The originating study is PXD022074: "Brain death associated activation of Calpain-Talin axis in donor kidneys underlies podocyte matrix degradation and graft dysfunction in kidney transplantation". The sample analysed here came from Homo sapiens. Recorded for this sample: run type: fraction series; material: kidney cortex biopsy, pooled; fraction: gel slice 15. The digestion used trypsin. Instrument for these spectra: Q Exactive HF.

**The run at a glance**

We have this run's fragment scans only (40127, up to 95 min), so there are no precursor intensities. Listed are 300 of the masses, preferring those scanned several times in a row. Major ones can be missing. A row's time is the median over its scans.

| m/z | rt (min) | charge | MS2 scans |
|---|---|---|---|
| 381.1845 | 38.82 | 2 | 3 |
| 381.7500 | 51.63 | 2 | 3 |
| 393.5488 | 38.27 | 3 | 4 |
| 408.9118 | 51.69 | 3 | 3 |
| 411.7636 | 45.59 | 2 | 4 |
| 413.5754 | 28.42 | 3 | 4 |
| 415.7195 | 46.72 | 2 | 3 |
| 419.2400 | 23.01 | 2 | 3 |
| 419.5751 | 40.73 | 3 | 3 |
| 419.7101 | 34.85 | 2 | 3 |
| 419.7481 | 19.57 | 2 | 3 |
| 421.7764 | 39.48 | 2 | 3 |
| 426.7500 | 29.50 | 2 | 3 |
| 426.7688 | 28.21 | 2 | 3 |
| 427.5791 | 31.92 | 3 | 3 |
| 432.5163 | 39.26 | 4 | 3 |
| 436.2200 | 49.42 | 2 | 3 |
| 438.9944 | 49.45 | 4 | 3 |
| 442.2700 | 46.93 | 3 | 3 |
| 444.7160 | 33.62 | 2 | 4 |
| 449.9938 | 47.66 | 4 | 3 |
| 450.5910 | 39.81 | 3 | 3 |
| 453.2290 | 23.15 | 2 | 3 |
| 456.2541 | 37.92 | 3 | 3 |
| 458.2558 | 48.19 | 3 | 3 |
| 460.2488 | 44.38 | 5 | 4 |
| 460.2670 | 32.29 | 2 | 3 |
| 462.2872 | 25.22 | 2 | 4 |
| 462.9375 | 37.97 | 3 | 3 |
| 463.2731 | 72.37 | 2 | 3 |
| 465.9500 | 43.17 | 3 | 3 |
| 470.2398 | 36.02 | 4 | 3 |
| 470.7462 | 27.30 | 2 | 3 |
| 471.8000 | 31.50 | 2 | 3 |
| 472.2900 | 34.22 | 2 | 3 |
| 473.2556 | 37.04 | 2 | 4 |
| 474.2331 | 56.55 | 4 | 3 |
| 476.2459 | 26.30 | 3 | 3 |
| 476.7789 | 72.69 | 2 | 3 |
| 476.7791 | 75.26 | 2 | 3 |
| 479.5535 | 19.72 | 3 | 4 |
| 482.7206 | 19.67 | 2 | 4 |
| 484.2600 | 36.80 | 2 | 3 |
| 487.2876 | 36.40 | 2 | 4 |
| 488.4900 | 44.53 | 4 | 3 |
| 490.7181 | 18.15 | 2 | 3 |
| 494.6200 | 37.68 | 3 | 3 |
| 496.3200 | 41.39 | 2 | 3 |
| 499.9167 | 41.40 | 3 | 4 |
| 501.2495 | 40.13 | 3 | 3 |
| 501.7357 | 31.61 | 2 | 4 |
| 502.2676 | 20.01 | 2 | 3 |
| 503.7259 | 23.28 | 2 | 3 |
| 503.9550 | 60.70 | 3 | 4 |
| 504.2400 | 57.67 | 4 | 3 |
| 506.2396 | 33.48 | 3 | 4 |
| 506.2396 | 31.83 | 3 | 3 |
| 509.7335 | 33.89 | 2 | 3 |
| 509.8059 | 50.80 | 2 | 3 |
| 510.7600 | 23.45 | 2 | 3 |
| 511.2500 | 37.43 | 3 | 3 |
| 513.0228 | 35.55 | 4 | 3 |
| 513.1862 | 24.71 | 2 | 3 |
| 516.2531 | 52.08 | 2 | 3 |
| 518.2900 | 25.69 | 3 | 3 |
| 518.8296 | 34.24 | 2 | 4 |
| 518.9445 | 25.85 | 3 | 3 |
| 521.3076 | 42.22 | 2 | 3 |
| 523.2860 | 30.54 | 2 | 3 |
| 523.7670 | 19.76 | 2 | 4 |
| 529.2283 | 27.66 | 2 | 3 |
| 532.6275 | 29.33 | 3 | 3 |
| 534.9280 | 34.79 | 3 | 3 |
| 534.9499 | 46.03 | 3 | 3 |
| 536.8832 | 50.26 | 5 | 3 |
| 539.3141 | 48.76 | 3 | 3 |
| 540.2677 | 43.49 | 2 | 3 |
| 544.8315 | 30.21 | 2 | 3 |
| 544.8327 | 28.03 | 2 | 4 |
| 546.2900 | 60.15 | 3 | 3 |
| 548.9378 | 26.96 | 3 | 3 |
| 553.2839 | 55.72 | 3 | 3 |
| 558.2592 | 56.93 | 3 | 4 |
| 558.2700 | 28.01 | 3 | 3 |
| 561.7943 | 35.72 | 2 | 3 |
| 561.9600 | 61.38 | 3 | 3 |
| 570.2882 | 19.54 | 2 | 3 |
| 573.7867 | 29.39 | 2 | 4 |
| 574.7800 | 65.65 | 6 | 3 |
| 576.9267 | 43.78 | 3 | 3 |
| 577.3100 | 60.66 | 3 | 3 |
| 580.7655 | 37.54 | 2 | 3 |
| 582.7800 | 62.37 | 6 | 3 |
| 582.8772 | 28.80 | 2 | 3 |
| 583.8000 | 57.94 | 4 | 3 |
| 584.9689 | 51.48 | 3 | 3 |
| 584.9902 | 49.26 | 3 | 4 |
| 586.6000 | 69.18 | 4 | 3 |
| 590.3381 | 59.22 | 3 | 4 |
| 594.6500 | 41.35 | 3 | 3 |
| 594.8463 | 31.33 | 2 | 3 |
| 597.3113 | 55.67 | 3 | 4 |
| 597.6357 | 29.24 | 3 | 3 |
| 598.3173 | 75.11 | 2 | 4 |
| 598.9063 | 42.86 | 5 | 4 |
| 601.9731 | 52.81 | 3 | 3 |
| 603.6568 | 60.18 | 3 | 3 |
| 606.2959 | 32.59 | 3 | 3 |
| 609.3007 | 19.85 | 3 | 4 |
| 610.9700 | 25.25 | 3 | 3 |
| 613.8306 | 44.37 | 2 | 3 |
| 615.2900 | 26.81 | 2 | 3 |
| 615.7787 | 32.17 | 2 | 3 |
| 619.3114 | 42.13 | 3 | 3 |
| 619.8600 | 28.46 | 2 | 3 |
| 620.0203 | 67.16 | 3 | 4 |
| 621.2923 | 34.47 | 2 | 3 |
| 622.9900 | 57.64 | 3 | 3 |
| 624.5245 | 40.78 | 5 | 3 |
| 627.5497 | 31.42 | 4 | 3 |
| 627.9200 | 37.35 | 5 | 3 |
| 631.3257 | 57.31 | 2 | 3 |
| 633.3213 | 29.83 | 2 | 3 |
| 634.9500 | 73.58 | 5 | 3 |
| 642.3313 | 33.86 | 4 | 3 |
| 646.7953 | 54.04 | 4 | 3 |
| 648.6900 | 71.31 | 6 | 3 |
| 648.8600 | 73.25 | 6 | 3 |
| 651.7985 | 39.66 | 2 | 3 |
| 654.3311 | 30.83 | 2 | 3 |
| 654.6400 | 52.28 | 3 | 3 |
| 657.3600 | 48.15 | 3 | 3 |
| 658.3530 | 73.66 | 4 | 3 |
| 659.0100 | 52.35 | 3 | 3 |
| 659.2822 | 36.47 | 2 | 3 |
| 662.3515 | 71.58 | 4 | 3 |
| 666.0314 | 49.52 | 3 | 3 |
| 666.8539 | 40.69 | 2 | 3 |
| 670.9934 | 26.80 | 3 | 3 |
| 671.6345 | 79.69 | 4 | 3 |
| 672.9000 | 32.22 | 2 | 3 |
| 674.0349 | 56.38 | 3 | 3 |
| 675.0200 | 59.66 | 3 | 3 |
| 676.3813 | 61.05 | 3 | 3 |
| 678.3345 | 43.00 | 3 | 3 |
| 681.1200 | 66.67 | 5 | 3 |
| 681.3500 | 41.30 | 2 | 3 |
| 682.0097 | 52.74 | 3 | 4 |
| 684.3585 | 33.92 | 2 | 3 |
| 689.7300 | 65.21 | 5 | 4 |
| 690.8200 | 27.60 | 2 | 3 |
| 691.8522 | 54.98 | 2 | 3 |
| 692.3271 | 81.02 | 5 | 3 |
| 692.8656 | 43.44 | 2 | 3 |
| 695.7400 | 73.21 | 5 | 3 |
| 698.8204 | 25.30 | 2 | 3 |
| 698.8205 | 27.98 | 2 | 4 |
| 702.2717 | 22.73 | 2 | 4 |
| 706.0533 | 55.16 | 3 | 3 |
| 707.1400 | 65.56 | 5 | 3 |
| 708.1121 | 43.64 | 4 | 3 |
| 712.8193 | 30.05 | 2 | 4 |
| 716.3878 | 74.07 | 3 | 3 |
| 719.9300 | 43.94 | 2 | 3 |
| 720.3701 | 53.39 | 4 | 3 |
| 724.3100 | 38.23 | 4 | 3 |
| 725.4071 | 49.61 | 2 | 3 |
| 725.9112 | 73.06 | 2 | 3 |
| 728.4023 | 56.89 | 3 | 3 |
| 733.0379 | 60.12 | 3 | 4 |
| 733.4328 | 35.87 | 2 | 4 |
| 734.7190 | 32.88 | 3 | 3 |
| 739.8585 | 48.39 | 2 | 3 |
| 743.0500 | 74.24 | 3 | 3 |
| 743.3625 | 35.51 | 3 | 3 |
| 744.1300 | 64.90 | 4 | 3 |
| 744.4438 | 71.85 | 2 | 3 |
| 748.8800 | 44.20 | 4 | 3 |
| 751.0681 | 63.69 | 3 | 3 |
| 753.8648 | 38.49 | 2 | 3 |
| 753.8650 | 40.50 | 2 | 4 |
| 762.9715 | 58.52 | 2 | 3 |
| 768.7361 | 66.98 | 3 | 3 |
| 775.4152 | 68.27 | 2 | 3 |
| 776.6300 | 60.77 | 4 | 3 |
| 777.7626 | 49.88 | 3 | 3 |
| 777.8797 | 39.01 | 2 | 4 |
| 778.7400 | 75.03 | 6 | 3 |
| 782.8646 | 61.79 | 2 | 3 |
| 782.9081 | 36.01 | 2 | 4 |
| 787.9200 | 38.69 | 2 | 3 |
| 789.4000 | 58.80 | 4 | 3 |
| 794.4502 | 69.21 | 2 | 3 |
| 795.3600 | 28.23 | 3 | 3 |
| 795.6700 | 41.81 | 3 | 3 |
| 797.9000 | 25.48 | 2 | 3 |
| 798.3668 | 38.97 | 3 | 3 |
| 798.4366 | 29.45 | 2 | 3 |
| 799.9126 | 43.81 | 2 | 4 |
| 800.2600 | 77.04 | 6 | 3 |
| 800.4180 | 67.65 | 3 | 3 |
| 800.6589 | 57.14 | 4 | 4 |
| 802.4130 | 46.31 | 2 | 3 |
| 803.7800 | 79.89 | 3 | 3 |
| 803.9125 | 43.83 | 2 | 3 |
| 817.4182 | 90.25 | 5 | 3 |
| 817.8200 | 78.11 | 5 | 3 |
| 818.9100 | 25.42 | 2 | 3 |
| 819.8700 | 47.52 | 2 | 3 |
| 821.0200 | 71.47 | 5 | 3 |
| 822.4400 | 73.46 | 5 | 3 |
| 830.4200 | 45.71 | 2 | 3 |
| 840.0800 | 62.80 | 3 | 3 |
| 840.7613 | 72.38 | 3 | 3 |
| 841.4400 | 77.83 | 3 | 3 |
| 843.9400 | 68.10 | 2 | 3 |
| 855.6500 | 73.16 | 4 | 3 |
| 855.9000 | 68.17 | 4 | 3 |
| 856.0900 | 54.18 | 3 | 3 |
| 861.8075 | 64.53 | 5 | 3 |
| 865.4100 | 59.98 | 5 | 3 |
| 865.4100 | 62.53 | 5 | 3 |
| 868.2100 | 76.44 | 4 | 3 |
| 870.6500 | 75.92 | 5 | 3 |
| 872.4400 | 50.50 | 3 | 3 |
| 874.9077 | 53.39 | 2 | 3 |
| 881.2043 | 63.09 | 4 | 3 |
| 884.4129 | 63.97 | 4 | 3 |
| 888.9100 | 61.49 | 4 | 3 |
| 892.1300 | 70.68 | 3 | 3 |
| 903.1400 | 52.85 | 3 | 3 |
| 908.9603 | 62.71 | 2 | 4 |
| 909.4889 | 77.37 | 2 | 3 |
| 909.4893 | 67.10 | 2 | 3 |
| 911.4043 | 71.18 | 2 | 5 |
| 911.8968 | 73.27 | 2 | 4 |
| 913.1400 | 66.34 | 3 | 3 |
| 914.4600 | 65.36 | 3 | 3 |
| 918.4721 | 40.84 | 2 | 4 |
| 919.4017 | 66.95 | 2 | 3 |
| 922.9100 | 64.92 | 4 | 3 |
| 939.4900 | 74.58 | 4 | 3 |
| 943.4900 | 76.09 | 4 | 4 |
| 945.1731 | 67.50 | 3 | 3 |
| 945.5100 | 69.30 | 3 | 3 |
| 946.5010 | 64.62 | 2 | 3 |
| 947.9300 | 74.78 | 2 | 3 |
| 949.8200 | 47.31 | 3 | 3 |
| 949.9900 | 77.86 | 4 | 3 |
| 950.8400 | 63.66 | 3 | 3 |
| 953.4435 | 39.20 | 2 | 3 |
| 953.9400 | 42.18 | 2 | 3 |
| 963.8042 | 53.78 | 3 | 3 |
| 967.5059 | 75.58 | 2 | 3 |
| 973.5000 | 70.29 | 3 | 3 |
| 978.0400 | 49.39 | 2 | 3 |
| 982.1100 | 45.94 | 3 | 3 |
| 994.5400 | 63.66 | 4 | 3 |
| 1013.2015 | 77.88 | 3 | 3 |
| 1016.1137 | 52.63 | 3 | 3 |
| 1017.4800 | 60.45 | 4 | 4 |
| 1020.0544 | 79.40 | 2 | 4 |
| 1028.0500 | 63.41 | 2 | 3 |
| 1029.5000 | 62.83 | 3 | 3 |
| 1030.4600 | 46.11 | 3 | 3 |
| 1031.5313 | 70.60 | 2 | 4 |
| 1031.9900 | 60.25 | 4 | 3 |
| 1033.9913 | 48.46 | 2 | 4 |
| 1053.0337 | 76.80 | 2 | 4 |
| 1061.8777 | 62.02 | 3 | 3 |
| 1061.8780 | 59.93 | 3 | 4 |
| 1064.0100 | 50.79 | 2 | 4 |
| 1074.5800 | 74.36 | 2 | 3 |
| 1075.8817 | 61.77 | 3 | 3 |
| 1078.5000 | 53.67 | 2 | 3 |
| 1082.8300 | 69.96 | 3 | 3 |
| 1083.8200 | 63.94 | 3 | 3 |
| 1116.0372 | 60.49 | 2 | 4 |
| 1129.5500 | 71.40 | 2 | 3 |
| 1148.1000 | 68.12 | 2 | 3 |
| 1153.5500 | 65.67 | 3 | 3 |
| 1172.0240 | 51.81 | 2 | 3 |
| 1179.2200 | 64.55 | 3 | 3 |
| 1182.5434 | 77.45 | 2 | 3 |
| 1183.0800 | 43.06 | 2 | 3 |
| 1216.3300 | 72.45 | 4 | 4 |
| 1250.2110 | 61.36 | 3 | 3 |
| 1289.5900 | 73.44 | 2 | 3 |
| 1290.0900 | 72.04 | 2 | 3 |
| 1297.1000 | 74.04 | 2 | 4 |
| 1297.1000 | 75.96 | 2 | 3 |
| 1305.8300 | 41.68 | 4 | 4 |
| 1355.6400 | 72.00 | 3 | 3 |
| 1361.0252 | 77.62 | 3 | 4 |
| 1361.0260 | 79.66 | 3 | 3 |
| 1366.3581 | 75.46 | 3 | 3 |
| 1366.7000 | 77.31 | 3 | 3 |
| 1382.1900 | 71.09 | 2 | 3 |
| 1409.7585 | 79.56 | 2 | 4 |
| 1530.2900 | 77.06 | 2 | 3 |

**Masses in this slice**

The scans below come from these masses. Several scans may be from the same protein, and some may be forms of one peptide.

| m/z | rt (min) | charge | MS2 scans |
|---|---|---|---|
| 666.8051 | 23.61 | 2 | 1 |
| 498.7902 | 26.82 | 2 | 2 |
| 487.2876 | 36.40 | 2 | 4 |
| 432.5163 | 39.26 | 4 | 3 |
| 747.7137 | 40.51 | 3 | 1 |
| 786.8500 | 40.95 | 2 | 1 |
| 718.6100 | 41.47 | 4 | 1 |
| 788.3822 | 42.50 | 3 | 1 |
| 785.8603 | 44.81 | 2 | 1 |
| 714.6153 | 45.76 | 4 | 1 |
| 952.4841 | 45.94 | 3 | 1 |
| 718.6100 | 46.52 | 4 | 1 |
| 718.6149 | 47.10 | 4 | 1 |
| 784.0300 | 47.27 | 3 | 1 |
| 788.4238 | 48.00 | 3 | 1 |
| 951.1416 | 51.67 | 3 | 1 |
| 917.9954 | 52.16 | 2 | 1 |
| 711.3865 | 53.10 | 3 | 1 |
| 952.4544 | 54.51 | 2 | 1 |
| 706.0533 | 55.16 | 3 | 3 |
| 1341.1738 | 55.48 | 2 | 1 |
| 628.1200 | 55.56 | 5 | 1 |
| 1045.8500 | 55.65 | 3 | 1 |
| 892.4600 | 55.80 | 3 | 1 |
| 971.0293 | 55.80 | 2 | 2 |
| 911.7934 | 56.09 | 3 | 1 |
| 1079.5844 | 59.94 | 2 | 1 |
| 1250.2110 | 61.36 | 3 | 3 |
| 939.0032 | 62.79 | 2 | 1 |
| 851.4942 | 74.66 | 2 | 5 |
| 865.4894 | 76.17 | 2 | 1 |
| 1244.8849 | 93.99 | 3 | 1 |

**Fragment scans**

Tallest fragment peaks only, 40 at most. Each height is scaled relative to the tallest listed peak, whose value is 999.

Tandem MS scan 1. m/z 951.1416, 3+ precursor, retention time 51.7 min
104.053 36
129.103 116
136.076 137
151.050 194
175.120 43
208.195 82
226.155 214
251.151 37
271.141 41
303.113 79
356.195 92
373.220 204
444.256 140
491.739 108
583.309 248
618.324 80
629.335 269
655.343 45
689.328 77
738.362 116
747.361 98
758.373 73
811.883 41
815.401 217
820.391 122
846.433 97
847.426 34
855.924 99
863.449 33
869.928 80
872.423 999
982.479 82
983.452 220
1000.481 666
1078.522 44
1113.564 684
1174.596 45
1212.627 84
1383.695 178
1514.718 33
Shortlist:
#1 AGIPKEEVKEAYMGNVLQGGEGQAPTR plus a sodium ion in place of a proton (+21.982 Da), site not determined (90%)
Identified fragments:
872.423: y9
1113.564: y11
1000.481: y10
629.335: y6
983.452: y10-NH3
815.401: y8
226.155: int PK
373.220: y3
1383.695: y14
444.256: y4
136.076: Y immonium
820.391: b15^2
491.739: y10-H2O^2
747.361: b7
846.433: b8
356.195: y3-NH3
1212.627: y12
982.479: y10-H2O
869.928: b16^2
618.324: b6
303.113: int MGN
758.373: y7
1174.596: b11
175.120: y1
811.883: b15-NH3^2
271.141: int GNV
104.053: M immonium
1514.718: y15

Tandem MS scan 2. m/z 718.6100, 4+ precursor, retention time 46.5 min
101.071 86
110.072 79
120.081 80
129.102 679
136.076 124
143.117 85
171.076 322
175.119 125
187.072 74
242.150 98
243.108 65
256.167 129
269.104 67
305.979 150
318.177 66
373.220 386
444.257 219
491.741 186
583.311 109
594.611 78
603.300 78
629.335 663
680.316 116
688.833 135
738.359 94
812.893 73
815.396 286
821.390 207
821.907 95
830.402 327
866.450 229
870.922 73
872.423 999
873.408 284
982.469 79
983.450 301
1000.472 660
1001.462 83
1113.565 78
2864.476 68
Shortlist:
#1 (ac)-AGIPKEEVKEAYMGNVLQGGEGQAPTR (35%)
Identified fragments:
872.423: y9
629.335: y6
1000.472: y10
373.220: y3
830.402: b15^2
171.076: b2
983.450: y10-NH3
815.396: y8
866.450: b8
444.257: y4
821.390: b15-H2O^2
491.741: y10-H2O^2
256.167: a3
175.119: y1
136.076: Y immonium
583.311: int PKEEV
242.150: int LQ
821.907: b15-NH3^2
101.071: Q immonium
982.469: y10-H2O
1113.565: y11
187.072: int GE
870.922: b16-H2O^2
243.108: int QGG

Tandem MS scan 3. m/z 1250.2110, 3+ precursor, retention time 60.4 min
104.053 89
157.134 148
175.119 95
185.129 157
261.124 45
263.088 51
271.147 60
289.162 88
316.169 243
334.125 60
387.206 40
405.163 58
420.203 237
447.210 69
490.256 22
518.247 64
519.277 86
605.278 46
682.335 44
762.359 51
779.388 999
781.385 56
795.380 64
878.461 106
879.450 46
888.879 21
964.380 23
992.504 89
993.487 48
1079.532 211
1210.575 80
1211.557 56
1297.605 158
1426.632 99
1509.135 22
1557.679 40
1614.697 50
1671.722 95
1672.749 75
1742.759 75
Shortlist:
#1 AIMMASQSLM(ox)C(cam)GHQDVMVAGGMESMSNVPYVMNR (90%)
#2 AIMMASQSLMC(cam)GHQDVM(ox)VAGGMESMSNVPYVMNR (10%)
The peaks do not settle the modification site.
Identified fragments, taking the likeliest candidate:
779.388: y6
316.169: b3
420.203: y3
1079.532: y9
1297.605: y11
185.129: b2
157.134: a2
878.461: y7
1671.722: y15
175.119: y1
992.504: y8
104.053: M immonium
289.162: y2
1210.575: y10
1742.759: y16
447.210: b4
518.247: b5
334.125: int MMA
263.088: int MM
762.359: y6-NH3
1614.697: y14
605.278: b6
261.124: int PY
682.335: y5
1557.679: y13
490.256: a5
888.879: b16^2

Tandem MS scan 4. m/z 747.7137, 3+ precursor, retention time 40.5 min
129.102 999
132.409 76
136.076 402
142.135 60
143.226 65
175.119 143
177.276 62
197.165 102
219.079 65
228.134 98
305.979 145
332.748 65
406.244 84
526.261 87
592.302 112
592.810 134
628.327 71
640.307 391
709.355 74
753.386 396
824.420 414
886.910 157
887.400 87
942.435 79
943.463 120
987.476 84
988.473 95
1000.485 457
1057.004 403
Shortlist:
#1 KLNIARN(deam)EQDAYAINSYTR (80%)
#2 KLNIARNEQ(deam)DAYAINSYTR (10%)
The peaks do not settle the modification site.
Identified fragments, taking the likeliest candidate:
1000.485: y17^2
824.420: y7
1057.004: y18^2
136.076: Y immonium
753.386: y6
640.307: y5
886.910: y15^2
175.119: y1
943.463: y16^2
592.302: b10^2
228.134: int LN
988.473: y8 iso1
526.261: y4
987.476: y8
406.244: b7^2
709.355: b12^2

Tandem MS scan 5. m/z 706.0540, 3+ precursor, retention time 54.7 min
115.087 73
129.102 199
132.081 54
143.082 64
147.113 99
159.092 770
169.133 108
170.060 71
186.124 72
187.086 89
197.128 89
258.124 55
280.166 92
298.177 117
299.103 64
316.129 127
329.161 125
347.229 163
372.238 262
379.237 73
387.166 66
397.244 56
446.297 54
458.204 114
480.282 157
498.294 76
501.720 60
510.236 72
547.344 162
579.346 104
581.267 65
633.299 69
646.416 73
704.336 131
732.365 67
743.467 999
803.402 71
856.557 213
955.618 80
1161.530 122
Shortlist:
#1 AAWEAGKFGNEVIPVTVTVK (99%)
Identified fragments:
743.467: y7
159.092: W immonium
372.238: y7^2
856.557: y8
129.102: y1-H2O
347.229: y3
547.344: y5
316.129: int WE
329.161: b3
1161.530: b11
298.177: int PVT
458.204: b4
169.133: int PV-CO
147.113: y1
280.166: int PVT-H2O
197.128: int PV
955.618: y9
498.294: int PVTVT
115.087: a2
646.416: y6
186.124: int GK
387.166: int AWE
581.267: b11^2
143.082: b2
397.244: int PVTV
258.124: int AW
446.297: y4

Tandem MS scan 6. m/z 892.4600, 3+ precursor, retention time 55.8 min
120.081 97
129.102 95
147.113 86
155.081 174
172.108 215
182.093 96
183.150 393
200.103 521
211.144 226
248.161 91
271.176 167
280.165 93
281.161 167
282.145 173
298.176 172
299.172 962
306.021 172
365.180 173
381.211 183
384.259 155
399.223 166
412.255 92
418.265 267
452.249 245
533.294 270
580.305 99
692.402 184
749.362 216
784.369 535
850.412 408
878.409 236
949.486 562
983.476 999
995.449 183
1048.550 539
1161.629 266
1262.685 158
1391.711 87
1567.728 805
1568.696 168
Shortlist:
#1 QAVLGAGLPISTPC(cam)TTIN(deam)KVC(cam)ASGMK (80%)
Identified fragments:
983.476: y18^2
299.172: b3
1567.728: y14
784.369: y14^2
200.103: b2
183.150: int LP-CO
452.249: b5-NH3
878.409: y16^2
211.144: int LP
172.108: a2
282.145: b3-NH3
298.176: int PIS
271.176: a3
281.161: b3-H2O
399.223: int PIST
384.259: a4
580.305: b7-NH3
182.093: b2-H2O
129.102: y1-H2O
280.165: int PIS-H2O
412.255: b4
147.113: y1

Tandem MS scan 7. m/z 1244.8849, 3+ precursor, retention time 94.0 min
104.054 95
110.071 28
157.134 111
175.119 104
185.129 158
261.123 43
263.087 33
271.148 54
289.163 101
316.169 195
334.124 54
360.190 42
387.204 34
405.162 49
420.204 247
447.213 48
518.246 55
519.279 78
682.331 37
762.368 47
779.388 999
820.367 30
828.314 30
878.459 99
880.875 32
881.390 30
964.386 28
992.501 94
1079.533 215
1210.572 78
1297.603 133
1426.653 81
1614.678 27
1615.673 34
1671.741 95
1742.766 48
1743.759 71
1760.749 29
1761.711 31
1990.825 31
Relative to scan 3, this peptide measures about 15.98 Da lighter. The peaks in common include that scan's y6, y7, y8, y9, y10, y11, y15 and y16. Shifted by that mass, divided by the ion's charge: scan 3's b16^2 to 880.875.
Shortlist:
#1 AIMMASQSLMC(cam)GHQDVMVAGGMESMSNVPYVMNR (99%)
Identified fragments:
779.388: y6
420.204: y3
1079.533: y9
316.169: b3
185.129: b2
1297.603: y11
157.134: a2
175.119: y1
289.163: y2
878.459: y7
104.054: M immonium
1671.741: y15
992.501: y8
1426.653: y12
519.279: y4
1210.572: y10
1743.759: b16-NH3
518.246: b5
334.124: int MMA
405.162: int LMC(cam)
447.213: b4
1742.766: y16
762.368: y6-NH3
261.123: int PY
360.190: int VPY
682.331: y5
263.087: int MM
880.875: b16^2
820.367: b8
1760.749: b16
110.071: H immonium

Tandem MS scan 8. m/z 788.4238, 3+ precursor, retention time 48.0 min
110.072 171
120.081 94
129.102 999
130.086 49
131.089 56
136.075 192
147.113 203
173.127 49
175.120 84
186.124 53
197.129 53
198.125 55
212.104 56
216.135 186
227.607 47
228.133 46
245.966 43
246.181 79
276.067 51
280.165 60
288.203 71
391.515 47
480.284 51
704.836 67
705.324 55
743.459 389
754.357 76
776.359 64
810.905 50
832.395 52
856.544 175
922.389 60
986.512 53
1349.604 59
Shortlist:
#1 SKAAW(diox)EAGKFGNEVIPVTVTVK (35%)
Identified fragments:
129.102: y1-H2O
743.459: y7
147.113: y1
216.135: b2
856.544: y8
120.081: F immonium
246.181: y2
754.357: b14^2
704.836: b13^2
776.359: b7
198.125: b2-H2O
705.324: b6
810.905: b15^2
130.086: y1-NH3

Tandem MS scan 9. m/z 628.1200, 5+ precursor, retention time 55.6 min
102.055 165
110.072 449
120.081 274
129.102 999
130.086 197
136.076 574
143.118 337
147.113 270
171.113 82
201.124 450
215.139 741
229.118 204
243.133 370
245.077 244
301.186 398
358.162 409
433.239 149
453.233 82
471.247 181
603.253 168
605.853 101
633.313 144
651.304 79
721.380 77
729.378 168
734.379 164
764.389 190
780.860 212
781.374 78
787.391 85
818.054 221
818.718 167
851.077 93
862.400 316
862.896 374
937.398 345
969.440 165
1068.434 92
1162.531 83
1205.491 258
Shortlist:
#1 LEDLIVKDGLTDVYNKIHMGSC(cam)AENTAK selected as M+2 (99%)
Identified fragments:
129.102: y1-H2O
215.139: a2
136.076: Y immonium
201.124: y2-NH3
110.072: H immonium
358.162: b3
301.186: y3-H2O
862.896: y15^2 iso1
243.133: b2
937.398: y9
143.118: int GL-CO
862.400: y15^2
147.113: y1
1205.491: y11
245.077: int ED
818.054: y22^3
780.860: y14^2
229.118: int DL
130.086: y1-NH3
471.247: b4
603.253: y11^2
102.055: E immonium
969.440: y17^2
433.239: y4
633.313: y6
851.077: y23^3
1068.434: y10
1162.531: y21^2
171.113: int GL
453.233: b4-H2O

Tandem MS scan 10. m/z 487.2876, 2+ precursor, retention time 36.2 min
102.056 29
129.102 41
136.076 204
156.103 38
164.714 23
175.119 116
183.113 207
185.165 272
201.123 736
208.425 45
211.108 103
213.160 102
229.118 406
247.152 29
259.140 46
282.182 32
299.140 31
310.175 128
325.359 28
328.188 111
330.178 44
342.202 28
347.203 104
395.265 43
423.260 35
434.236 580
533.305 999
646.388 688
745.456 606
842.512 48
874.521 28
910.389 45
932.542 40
Shortlist:
#1 EVVIVSATR (99%)
Identified fragments:
533.305: y5
201.123: a2
646.388: y6
745.456: y7
434.236: y4
229.118: b2
185.165: int VI-CO
310.175: b3-H2O
175.119: y1
328.188: b3
347.203: y3
211.108: b2-H2O
213.160: int VI
259.140: y2-NH3
330.178: y3-NH3
423.260: b4-H2O
102.056: a1

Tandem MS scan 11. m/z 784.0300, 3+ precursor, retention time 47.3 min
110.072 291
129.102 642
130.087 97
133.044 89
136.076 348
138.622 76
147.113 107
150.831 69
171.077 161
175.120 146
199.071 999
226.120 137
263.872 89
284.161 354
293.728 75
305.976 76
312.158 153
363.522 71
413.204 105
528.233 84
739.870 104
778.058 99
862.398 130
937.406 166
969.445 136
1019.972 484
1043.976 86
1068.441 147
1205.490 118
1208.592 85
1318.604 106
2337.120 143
Shortlist:
#1 (+26)-DGLTDVYNKIHMGSC(cam)AENTAK (85%)
Identified fragments:
199.071: b2
129.102: y1-H2O
1019.972: y18^2
284.161: a3
136.076: Y immonium
110.072: H immonium
937.406: y9
171.077: a2
312.158: b3
1068.441: y10
969.445: y17^2
862.398: y15^2
147.113: y1
1318.604: y12
413.204: b4
130.087: y1-NH3
133.044: C(cam) immonium
528.233: b5

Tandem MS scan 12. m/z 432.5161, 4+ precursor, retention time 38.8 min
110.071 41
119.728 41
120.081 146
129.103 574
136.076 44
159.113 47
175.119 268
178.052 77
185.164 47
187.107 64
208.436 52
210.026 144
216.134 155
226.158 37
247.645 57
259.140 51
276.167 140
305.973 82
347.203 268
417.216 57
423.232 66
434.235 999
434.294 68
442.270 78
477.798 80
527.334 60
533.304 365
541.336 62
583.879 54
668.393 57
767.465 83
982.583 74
Relative to scan 10, this peptide measures about 753.47 Da heavier. Recurring here: scan 10's y1, y3, y4 and y5. Moved by the same mass: that scan's b2 to 982.583 (b9 here).
Shortlist:
#1 VSKPTLKEVVIVSATR (99%)
Identified fragments:
434.235: y4
533.304: y5
347.203: y3
175.119: y1
216.134: int SK
276.167: y2
442.270: b8^2
982.583: b9
187.107: b2
541.336: b10^2
668.393: int PTLKEV
259.140: y2-NH3
159.113: a2

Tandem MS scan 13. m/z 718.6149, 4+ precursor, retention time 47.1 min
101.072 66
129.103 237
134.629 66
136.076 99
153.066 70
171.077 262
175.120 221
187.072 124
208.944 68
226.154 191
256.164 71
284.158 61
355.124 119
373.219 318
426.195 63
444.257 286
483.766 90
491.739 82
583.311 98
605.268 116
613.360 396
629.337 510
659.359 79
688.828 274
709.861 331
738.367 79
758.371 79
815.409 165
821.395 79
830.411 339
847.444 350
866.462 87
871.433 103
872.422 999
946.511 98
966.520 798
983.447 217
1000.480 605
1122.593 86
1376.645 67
Shortlist:
#1 (ac)-AGIPKEEVKEAYMGNVLQGGEGQAPTR (35%)
Identified fragments:
872.422: y9
1000.480: y10
629.337: y6
830.411: b15^2
373.219: y3
444.257: y4
171.077: b2
175.120: y1
983.447: y10-NH3
226.154: int PK
815.409: y8
187.072: int GE
871.433: b16-NH3^2
136.076: Y immonium
583.311: int PKEEV
866.462: b8
491.739: y10-H2O^2
821.395: b15-H2O^2
758.371: y7
256.164: a3
153.066: b2-H2O
101.072: Q immonium
284.158: b3

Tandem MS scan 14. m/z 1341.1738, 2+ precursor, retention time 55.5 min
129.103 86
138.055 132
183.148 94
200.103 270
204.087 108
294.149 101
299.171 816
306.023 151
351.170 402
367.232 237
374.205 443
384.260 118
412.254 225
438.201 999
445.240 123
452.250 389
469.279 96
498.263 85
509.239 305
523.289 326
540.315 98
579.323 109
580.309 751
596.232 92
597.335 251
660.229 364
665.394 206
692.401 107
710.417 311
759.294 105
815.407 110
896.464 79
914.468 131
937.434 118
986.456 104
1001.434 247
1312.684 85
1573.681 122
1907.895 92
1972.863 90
Shortlist:
#1 QAVLGAGLPISTPC(cam)TTINKVC(triox)ASGM(ox)K (90%)
Identified fragments:
438.201: y4
299.171: b3
580.309: b7-NH3
374.205: y4-CH4SO
351.170: y3
452.250: b5-NH3
660.229: y6
523.289: b6-NH3
710.417: b8
509.239: y5
200.103: b2
597.335: b7
1001.434: y9
412.254: b4
445.240: y5-CH4SO
1573.681: y14
384.260: a4
937.434: y9-CH4SO
579.323: b7-H2O
692.401: b8-H2O
759.294: y7
986.456: y18^2
294.149: y2
540.315: b6
469.279: b5
596.232: y6-CH4SO
129.103: y1-H2O

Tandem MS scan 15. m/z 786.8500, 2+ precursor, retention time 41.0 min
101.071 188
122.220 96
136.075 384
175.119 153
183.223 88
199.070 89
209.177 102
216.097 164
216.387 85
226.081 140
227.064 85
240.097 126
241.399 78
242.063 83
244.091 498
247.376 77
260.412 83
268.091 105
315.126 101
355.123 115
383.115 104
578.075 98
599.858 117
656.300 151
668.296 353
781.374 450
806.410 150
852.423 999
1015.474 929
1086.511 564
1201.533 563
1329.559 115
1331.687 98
Shortlist:
#1 NEQDAYAINS(fo)YTR (65%)
#2 NEQDAYAINSYT(fo)R (20%)
The peaks do not settle the modification site.
Identified fragments, taking the likeliest candidate:
852.423: y7
1015.474: y8
1086.511: y9
1201.533: y10
244.091: b2
781.374: y6
136.075: Y immonium
668.296: y5
101.071: Q immonium
216.097: a2
175.119: y1
656.300: y11-H2O^2
226.081: b2-H2O
355.123: b3-NH3
315.126: int QDA
227.064: b2-NH3

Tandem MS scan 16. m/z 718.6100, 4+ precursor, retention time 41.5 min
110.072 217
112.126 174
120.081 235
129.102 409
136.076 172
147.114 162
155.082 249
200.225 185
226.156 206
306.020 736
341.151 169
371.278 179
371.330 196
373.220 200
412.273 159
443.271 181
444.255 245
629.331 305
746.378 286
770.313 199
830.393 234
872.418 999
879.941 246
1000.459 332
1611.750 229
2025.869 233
Shortlist:
#1 (+26)-AGIPKEEVKEAYM(ox)GNVLQGGEGQAPTR (30%)
Identified fragments:
872.418: y9
629.331: y6
155.082: b2
879.941: b16^2
444.255: y4
830.393: b15^2
373.220: y3
136.076: Y immonium

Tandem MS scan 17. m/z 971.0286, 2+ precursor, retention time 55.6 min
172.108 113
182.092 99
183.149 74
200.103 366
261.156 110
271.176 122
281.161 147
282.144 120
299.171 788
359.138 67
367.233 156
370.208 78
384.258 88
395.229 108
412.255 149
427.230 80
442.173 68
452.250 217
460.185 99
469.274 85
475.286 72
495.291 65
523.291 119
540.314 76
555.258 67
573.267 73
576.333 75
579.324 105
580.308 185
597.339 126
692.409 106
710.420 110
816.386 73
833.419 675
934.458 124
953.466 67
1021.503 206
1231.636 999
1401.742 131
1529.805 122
Relative to scan 14, this peptide measures about 740.29 Da lighter. The peaks in common include scan 14's b2, b3, b4, b5, b6, b7 and b8.
Shortlist:
#1 QAVLGAGLPISTPC(cam)TTINK (99%)
Identified fragments:
1231.636: y11
299.171: b3
833.419: y7
200.103: b2
452.250: b5-NH3
1021.503: y9
580.308: b7-NH3
412.255: b4
281.161: b3-H2O
1401.742: y13
597.339: b7
934.458: y8
271.176: a3
1529.805: y15
282.144: b3-NH3
523.291: b6-NH3
172.108: a2
710.420: b8
261.156: y2
395.229: b4-NH3
692.409: b8-H2O
579.324: b7-H2O
460.185: int TPC(cam)T
182.092: b2-H2O
384.258: a4
469.274: b5
540.314: b6
576.333: y5
573.267: int PC(cam)TTI
816.386: y7-NH3
475.286: y4
359.138: int TPC(cam)

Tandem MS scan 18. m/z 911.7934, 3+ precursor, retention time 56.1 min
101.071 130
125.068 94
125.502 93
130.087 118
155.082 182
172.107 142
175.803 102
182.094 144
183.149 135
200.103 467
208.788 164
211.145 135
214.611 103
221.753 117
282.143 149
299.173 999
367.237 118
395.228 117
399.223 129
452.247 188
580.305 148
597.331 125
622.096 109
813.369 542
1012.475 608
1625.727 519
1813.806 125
Shortlist: unknown

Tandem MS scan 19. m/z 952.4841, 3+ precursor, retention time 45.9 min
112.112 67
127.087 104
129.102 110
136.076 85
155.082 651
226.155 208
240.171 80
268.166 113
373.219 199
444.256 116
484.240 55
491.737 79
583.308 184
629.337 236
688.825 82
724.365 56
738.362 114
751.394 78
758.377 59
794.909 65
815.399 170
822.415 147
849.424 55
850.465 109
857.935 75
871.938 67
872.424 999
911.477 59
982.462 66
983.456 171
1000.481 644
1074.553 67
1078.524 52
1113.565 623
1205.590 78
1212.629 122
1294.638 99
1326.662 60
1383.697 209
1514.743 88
Against scan 1, this peptide measures about 4.03 Da heavier. Recurring here: scan 1's y7, y8, y9, y10, y11, y12, y14 and y15. Shifted by that mass, divided by the ion's charge: scan 1's b7 to 751.394, b8 to 850.465, b15^2 to 822.415, b16^2 to 871.938.
Shortlist:
#1 (+26)-AGIPKEEVKEAYMGNVLQGGEGQAPTR (90%)
Identified fragments:
872.424: y9
155.082: b2
1000.481: y10
1113.565: y11
629.337: y6
1383.697: y14
226.155: int PK
373.219: y3
583.308: int PKEEV
983.456: y10-NH3
815.399: y8
822.415: b15^2
1212.629: y12
444.256: y4
268.166: b3
850.465: b8
127.087: a2
1294.638: y24^2
1514.743: y15
136.076: Y immonium
240.171: a3
491.737: y10-H2O^2
751.394: b7
871.938: b16^2
982.462: y10-H2O
1326.662: y13
758.377: y7
484.240: int PKEE

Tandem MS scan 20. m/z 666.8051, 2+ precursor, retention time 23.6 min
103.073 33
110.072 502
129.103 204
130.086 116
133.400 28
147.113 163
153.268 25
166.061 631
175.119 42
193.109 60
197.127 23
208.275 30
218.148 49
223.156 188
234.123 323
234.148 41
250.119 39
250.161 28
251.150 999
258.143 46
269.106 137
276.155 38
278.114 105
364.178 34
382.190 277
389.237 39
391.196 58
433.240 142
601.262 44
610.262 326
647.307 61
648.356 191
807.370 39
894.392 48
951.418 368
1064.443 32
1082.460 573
Shortlist:
#1 IHMGSC(cam)AE(me)NTAK (85%)
Identified fragments:
251.150: b2
1082.460: y10
110.072: H immonium
951.418: y9
610.262: y11^2
382.190: b3
129.103: y1-H2O
223.156: a2
147.113: y1
433.240: y4
269.106: int HM
130.086: y1-NH3
218.148: y2
894.392: y8
601.262: y11-H2O^2
807.370: y7
364.178: b3-H2O
1064.443: y10-H2O

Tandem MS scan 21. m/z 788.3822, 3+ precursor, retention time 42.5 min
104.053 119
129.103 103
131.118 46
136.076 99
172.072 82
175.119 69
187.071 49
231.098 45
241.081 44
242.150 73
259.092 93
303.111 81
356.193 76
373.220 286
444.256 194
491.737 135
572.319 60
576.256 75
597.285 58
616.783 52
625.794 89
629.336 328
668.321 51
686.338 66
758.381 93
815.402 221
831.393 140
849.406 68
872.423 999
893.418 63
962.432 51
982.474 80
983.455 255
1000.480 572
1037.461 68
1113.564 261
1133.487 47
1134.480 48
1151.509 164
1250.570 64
Compared with scan 1, this peptide measures about 488.28 Da lighter. Recurring here: scan 1's y3, y4, y6, y7, y8, y9, y10 and y11. Shifted by that mass, divided by the ion's charge: scan 1's b15^2 to 576.256 (b10^2 here), b16^2 to 625.794 (b11^2 here).
Shortlist:
#1 EEVKEAYMGNVLQGGEGQAPTR (99%)
Identified fragments:
872.423: y9
1000.480: y10
629.336: y6
373.220: y3
1113.564: y11
983.455: y10-NH3
815.402: y8
444.256: y4
1151.509: b10
831.393: b7-H2O
491.737: y10-H2O^2
104.053: M immonium
136.076: Y immonium
758.381: y7
259.092: b2
625.794: b11^2
172.072: int GN
303.111: int MGN
982.474: y10-H2O
356.193: y3-NH3
576.256: b10^2
242.150: int LQ
175.119: y1
1037.461: b9
849.406: b7
686.338: b6
1250.570: b11
572.319: y5
597.285: b5-H2O
616.783: b11-H2O^2
962.432: b8-H2O
668.321: b6-H2O
187.071: int GE
1134.480: b10-NH3
1133.487: b10-H2O
231.098: a2
241.081: b2-H2O

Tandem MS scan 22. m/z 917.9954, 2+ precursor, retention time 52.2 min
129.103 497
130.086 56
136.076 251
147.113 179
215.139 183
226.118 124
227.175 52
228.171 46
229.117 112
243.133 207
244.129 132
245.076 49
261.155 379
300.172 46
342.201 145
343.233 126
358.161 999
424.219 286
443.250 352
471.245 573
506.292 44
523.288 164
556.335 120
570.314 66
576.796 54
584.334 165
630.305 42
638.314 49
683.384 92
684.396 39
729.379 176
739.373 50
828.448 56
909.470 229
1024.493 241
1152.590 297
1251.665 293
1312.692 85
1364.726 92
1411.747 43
Shortlist:
#1 LEDLIVKDGLTDVYNK (99%)
Identified fragments:
358.161: b3
471.245: b4
129.103: y1-H2O
261.155: y2
443.250: a4
1152.590: y10
1251.665: y11
424.219: y3
136.076: Y immonium
1024.493: y9
909.470: y8
243.133: b2
215.139: a2
147.113: y1
584.334: b5
523.288: y4
342.201: int DLI
244.129: y2-NH3
556.335: a5
229.117: int DL
1364.726: y12
1312.692: b12
130.086: y1-NH3
576.796: y10^2
227.175: int LI
638.314: y5
245.076: int ED
228.171: int VK

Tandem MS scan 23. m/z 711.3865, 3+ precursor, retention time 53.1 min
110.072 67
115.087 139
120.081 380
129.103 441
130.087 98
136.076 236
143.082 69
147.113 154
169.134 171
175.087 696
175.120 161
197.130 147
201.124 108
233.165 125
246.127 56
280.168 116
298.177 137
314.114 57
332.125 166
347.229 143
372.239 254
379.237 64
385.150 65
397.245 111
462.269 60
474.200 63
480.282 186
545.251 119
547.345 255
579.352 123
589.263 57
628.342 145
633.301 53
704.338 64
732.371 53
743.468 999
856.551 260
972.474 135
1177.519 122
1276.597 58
Shortlist:
#1 AAW(ox)EAGKFGNEVIPVTVTVK (40%)
Identified fragments:
743.468: y7
129.103: y1-H2O
120.081: F immonium
856.551: y8
547.345: y5
372.239: y7^2
169.134: int PV-CO
332.125: int W(ox)E
147.113: y1
197.130: int PV
347.229: y3
115.087: a2
298.177: int PVT
1177.519: b11
280.168: int PVT-H2O
397.245: int PVTV
201.124: int VT
130.087: y1-NH3
143.082: b2
474.200: b4
1276.597: b12
314.114: int W(ox)E-H2O
589.263: b11^2

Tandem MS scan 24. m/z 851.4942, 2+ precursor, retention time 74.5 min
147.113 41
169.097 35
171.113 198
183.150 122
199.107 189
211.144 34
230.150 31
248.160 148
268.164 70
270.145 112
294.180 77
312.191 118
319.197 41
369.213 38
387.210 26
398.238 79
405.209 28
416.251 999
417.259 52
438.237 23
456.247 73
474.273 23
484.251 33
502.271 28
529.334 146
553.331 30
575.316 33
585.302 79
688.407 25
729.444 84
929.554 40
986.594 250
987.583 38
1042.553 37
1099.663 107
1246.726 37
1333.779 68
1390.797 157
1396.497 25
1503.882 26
Shortlist:
#1 TPIGSFLGSLSLLPATK (99%)
Identified fragments:
416.251: y4
986.594: y10
171.113: a2
199.107: b2
1390.797: y14
248.160: y2
529.334: y5
183.150: int PI-CO
312.191: b3
270.145: int PAT
1099.663: y11
729.444: y7
398.238: y4-H2O
585.302: b6-H2O
294.180: b3-H2O
456.247: b5
268.164: int PIG
1333.779: y13
319.197: y3
147.113: y1
929.554: y9
369.213: b4
1042.553: b11-H2O
1246.726: y12
169.097: int PA
211.144: int PI
230.150: y2-H2O
1503.882: y15
438.237: b5-H2O

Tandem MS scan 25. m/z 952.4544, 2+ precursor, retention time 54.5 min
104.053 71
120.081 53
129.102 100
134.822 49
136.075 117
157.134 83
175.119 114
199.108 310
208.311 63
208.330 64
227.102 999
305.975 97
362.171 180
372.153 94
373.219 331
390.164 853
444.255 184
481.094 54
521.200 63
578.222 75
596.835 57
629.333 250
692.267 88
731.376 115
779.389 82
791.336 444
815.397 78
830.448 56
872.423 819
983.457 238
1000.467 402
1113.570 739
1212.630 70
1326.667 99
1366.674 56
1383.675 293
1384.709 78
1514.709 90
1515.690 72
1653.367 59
Compared with scan 19, this peptide measures about 951.54 Da lighter. The peaks in common include scan 19's y6, y8, y9, y10, y11, y12, y13 and y14.
Shortlist:
#1 (+26)-EAYMGNVLQGGEGQAPTR (90%)
Identified fragments:
227.102: b2
390.164: b3
872.423: y9
1113.570: y11
791.336: b7
1000.467: y10
373.219: y3
199.108: a2
1383.675: y14
629.333: y6
983.457: y10-NH3
444.255: y4
362.171: a3
136.075: Y immonium
175.119: y1
1326.667: y13
372.153: b3-H2O
1514.709: y15
692.267: b6
815.397: y8
578.222: b5
104.053: M immonium
1212.630: y12
521.200: b4
1366.674: y14-NH3

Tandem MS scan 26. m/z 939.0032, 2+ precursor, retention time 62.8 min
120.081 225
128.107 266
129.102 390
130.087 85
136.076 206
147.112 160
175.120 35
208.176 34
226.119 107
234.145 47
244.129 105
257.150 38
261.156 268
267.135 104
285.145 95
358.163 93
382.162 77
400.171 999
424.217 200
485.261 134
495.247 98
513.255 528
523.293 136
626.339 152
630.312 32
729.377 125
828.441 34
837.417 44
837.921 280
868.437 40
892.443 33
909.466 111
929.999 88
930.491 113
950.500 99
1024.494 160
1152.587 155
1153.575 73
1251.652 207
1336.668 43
Relative to scan 22, this peptide measures about 42.02 Da heavier. Shared peaks include that scan's y1, y2, y3, y4, y8, y9, y10 and y11. Moved by the same mass: that scan's b2 to 285.145, b3 to 400.171, b4 to 513.255, b5 to 626.339.
Shortlist:
#1 (ac)-LEDLIVKDGLTDVYNK (90%)
Identified fragments:
400.171: b3
513.255: b4
129.102: y1-H2O
261.156: y2
128.107: a1
1251.652: y11
136.076: Y immonium
424.217: y3
147.112: y1
1024.494: y9
1152.587: y10
626.339: b5
523.293: y4
485.261: a4
930.491: precursor-NH3^2
909.466: y8
244.129: y2-NH3
267.135: b2-H2O
495.247: b4-H2O
285.145: b2
358.163: int EDL
929.999: precursor-H2O^2
130.087: y1-NH3
382.162: b3-H2O
257.150: a2
892.443: y8-NH3

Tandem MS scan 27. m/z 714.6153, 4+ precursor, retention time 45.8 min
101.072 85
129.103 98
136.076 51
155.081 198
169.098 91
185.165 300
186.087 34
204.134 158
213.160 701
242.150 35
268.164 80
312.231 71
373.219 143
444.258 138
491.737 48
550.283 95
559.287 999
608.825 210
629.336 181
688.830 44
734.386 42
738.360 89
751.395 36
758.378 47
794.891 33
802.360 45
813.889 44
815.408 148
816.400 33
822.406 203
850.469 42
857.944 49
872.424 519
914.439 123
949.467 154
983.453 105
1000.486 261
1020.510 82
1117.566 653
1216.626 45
Same neutral mass as scan 19, at another charge and at about the same time. Shared peaks include scan 19's b15^2, y3, y4, y6, y7, y8, y9 and y10.
Shortlist:
#1 (+26)-AGIPKEEVKEAYMGNVLQGGEGQAPTR (85%)
Identified fragments:
213.160: int VL
1117.566: y21^2
872.424: y9
185.165: int VL-CO
1000.486: y10
822.406: b15^2
155.081: b2
629.336: y6
815.408: y8
373.219: y3
444.258: y4
983.453: y10-NH3
169.098: int AP
101.072: Q immonium
268.164: b3
136.076: Y immonium
491.737: y10-H2O^2
758.378: y7
813.889: b15-NH3^2
734.386: b7-NH3
850.469: b8
751.395: b7
242.150: int LQ
186.087: int QG

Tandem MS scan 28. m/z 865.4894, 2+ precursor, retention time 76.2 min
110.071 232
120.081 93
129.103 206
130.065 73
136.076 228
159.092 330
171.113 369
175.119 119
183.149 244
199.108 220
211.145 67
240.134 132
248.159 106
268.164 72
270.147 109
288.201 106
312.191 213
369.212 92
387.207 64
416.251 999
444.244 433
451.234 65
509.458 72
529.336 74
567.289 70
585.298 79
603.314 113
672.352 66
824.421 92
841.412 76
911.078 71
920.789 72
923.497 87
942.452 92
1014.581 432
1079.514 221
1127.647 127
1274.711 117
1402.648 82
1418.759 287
Shortlist:
#1 TPIGSFLGS(fo)LSLLPATK (45%)
#2 TPIGSFLGSLS(fo)LLPATK (45%)
The peaks do not settle the modification site.
Identified fragments, taking the likeliest candidate:
416.251: y4
1014.581: y10
171.113: a2
183.149: int PI-CO
199.108: b2
312.191: b3
129.103: y1-H2O
1127.647: y11
1274.711: y12
603.314: b6
270.147: int PAT
248.159: y2
120.081: F immonium
369.212: b4
585.298: b6-H2O
529.336: y5
268.164: int PIG
211.145: int PI

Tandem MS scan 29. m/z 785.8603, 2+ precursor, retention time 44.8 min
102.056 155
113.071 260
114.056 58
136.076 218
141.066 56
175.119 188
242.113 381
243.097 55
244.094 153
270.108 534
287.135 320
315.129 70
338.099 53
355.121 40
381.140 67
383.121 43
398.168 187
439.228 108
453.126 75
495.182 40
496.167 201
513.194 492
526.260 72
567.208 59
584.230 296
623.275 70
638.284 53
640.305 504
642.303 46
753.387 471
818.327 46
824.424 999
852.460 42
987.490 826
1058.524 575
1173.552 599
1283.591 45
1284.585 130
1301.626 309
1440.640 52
Shortlist:
#1 (+26)-NEQDAYAINSYTR (70%)
Identified fragments:
824.424: y7
987.490: y8
1173.552: y10
1058.524: y9
270.108: b2
640.305: y5
513.194: b4
753.387: y6
242.113: a2
584.230: b5
113.071: a1
136.076: Y immonium
496.167: b4-NH3
175.119: y1
398.168: b3
102.056: E immonium
244.094: int QD
1284.585: y11-NH3
439.228: y3
526.260: y4
315.129: int QDA
623.275: y5-NH3
381.140: b3-NH3
567.208: b5-NH3
141.066: b1
642.303: y11-H2O^2
818.327: b7
1283.591: y11-H2O
495.182: b4-H2O

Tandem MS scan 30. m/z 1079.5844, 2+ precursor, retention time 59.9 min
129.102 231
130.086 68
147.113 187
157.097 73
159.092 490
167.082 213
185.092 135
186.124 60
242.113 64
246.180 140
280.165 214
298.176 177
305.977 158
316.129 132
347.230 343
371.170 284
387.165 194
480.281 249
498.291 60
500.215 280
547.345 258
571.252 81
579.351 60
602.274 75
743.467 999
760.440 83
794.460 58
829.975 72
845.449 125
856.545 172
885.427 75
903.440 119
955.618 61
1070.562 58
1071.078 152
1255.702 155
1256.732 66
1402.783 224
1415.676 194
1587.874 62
Relative to scan 5, this peptide measures about 42.01 Da heavier. Recurring here: scan 5's y1, y3, y5, y7, y8 and y9. Moved by the same mass, divided by the ion's charge: scan 5's b2 to 185.092, b3 to 371.170, b4 to 500.215, b11^2 to 602.274.
Shortlist:
#1 (ac)-AAWEAGKFGNEVIPVTVTVK (85%)
Identified fragments:
743.467: y7
159.092: W immonium
347.230: y3
371.170: b3
500.215: b4
547.345: y5
129.102: y1-H2O
1402.783: y13
280.165: int PVT-H2O
167.082: b2-H2O
387.165: int AWE
1415.676: b13
147.113: y1
298.176: int PVT
856.545: y8
1071.078: precursor-NH3^2
246.180: y2
185.092: b2
316.129: int WE
903.440: b8
571.252: b5
602.274: b11^2
885.427: b8-H2O
157.097: a2
829.975: y16^2
130.086: y1-NH3
955.618: y9
186.124: int GK
498.291: int PVTVT
794.460: y15^2
1070.562: precursor-H2O^2

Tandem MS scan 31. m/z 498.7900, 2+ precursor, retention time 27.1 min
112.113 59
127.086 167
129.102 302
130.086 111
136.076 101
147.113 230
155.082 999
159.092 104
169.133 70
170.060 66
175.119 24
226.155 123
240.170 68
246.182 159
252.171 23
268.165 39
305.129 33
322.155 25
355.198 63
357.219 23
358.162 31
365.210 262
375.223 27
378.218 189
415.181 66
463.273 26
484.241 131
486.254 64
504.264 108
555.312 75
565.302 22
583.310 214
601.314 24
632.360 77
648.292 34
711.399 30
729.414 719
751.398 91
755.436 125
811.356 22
Against scan 19, this peptide measures about 1858.87 Da lighter. The peaks in common include scan 19's b2, b3 and b7. Moved by the same mass, divided by the ion's charge: scan 19's y24^2 to 365.210 (y6^2 here).
Shortlist:
#1 (+26)-AGIPKEEVK (80%)
Identified fragments:
155.082: b2
729.414: y6
129.102: y1-H2O
365.210: y6^2
147.113: y1
583.310: int PKEEV
127.086: a2
246.182: y2
484.241: int PKEE
226.155: int PK
130.086: y1-NH3
504.264: y4
751.398: b7
632.360: y5
240.170: a3
486.254: y4-H2O
355.198: int PKE
268.165: b3
358.162: int EEV
711.399: y6-H2O
375.223: y3

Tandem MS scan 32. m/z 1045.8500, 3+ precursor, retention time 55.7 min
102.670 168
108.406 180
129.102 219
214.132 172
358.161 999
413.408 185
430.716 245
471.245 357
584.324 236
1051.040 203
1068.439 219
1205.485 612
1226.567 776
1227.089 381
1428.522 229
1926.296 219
Shortlist:
#1 LEDLIVKDGLTDVYNKIHMGSC(cam)AENTAK selected as M+1 (55%)
#2 LEDLIVKDGLTDVYN(deam)KIHMGSC(cam)AENTAK (5%)
The extra dalton could be deamidation or an isotope peak.
Identified fragments, taking the likeliest candidate:
358.161: b3
1226.567: y22^2
1205.485: y11
471.245: b4
584.324: b5
129.102: y1-H2O
1068.439: y10

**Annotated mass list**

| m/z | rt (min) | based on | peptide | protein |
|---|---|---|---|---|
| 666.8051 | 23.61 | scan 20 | IHMGSC(cam)AE(me)NTAK | ACAT1 |
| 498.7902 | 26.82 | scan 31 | (+26)-AGIPKEEVK (uncertain) | ACAT1, if the peptide is right |
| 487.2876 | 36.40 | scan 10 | EVVIVSATR | ACAT1 |
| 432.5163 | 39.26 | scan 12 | VSKPTLKEVVIVSATR | ACAT1 |
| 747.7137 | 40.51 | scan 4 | KLNIARN(deam)EQDAYAINSYTR (site uncertain) | ACAT1 |
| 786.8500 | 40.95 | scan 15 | NEQDAYAINS(fo)YTR (site uncertain) | ACAT1 |
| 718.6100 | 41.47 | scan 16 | (+26)-AGIPKEEVKEAYM(ox)GNVLQGGEGQAPTR (only a guess) | ACAT1, if the peptide is right |
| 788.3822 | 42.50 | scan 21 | EEVKEAYMGNVLQGGEGQAPTR | ACAT1 |
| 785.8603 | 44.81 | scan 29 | (+26)-NEQDAYAINSYTR (uncertain) | ACAT1, if the peptide is right |
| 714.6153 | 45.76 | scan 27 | (+26)-AGIPKEEVKEAYMGNVLQGGEGQAPTR | ACAT1 |
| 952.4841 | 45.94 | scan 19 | (+26)-AGIPKEEVKEAYMGNVLQGGEGQAPTR | ACAT1 |
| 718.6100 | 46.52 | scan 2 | (ac)-AGIPKEEVKEAYMGNVLQGGEGQAPTR (only a guess) | ACAT1, if the peptide is right |
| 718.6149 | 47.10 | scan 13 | (ac)-AGIPKEEVKEAYMGNVLQGGEGQAPTR (only a guess) | ACAT1, if the peptide is right |
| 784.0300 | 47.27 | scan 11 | (+26)-DGLTDVYNKIHMGSC(cam)AENTAK | ACAT1 |
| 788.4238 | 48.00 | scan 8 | SKAAW(diox)EAGKFGNEVIPVTVTVK (only a guess) | ACAT1, if the peptide is right |
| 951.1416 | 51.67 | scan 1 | AGIPKEEVKEAYMGNVLQGGEGQAPTR + a sodium ion in place of a proton (+21.982 Da) (site open) | ACAT1 |
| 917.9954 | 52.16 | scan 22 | LEDLIVKDGLTDVYNK | ACAT1 |
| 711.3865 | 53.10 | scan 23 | AAW(ox)EAGKFGNEVIPVTVTVK (only a guess) | ACAT1, if the peptide is right |
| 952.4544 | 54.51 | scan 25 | (+26)-EAYMGNVLQGGEGQAPTR | ACAT1 |
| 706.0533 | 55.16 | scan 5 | AAWEAGKFGNEVIPVTVTVK | ACAT1 |
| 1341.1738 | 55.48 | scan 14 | QAVLGAGLPISTPC(cam)TTINKVC(triox)ASGM(ox)K | ACAT1 |
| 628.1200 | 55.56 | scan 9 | LEDLIVKDGLTDVYNKIHMGSC(cam)AENTAK selected as M+2 | ACAT1 |
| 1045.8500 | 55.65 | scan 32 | LEDLIVKDGLTDVYNKIHMGSC(cam)AENTAK selected as M+1 (uncertain) | ACAT1, if the peptide is right |
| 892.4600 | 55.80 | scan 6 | QAVLGAGLPISTPC(cam)TTIN(deam)KVC(cam)ASGMK (uncertain) | ACAT1, if the peptide is right |
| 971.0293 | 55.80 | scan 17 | QAVLGAGLPISTPC(cam)TTINK | ACAT1 |
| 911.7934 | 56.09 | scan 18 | no label | - |
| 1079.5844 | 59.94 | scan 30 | (ac)-AAWEAGKFGNEVIPVTVTVK | ACAT1 |
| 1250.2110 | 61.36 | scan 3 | AIMMASQSLM(ox)C(cam)GHQDVMVAGGMESMSNVPYVMNR (site uncertain) | ACAT1 |
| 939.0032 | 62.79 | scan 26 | (ac)-LEDLIVKDGLTDVYNK | ACAT1 |
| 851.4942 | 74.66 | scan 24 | TPIGSFLGSLSLLPATK | ACAT1 |
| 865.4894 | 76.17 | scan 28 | TPIGSFLGS(fo)LSLLPATK (site uncertain) | ACAT1 |
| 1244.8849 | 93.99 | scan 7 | AIMMASQSLMC(cam)GHQDVMVAGGMESMSNVPYVMNR | ACAT1 |

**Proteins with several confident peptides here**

- Scans 1, 3, 4, 5, 7, 9, 10, 11, 12, 14, 15, 17, 19, 20, 21, 22, 24, 25, 26, 27, 28 and 30: 16 peptides of Acetyl-CoA acetyltransferase, mitochondrial (ACAT1, P24752). These scans cover residues 34-66, 79-165, 175-221 and 224-243 of its 427 residues. Scans 2, 6, 8, 13, 16, 23, 29, 31 and 32 may belong here too.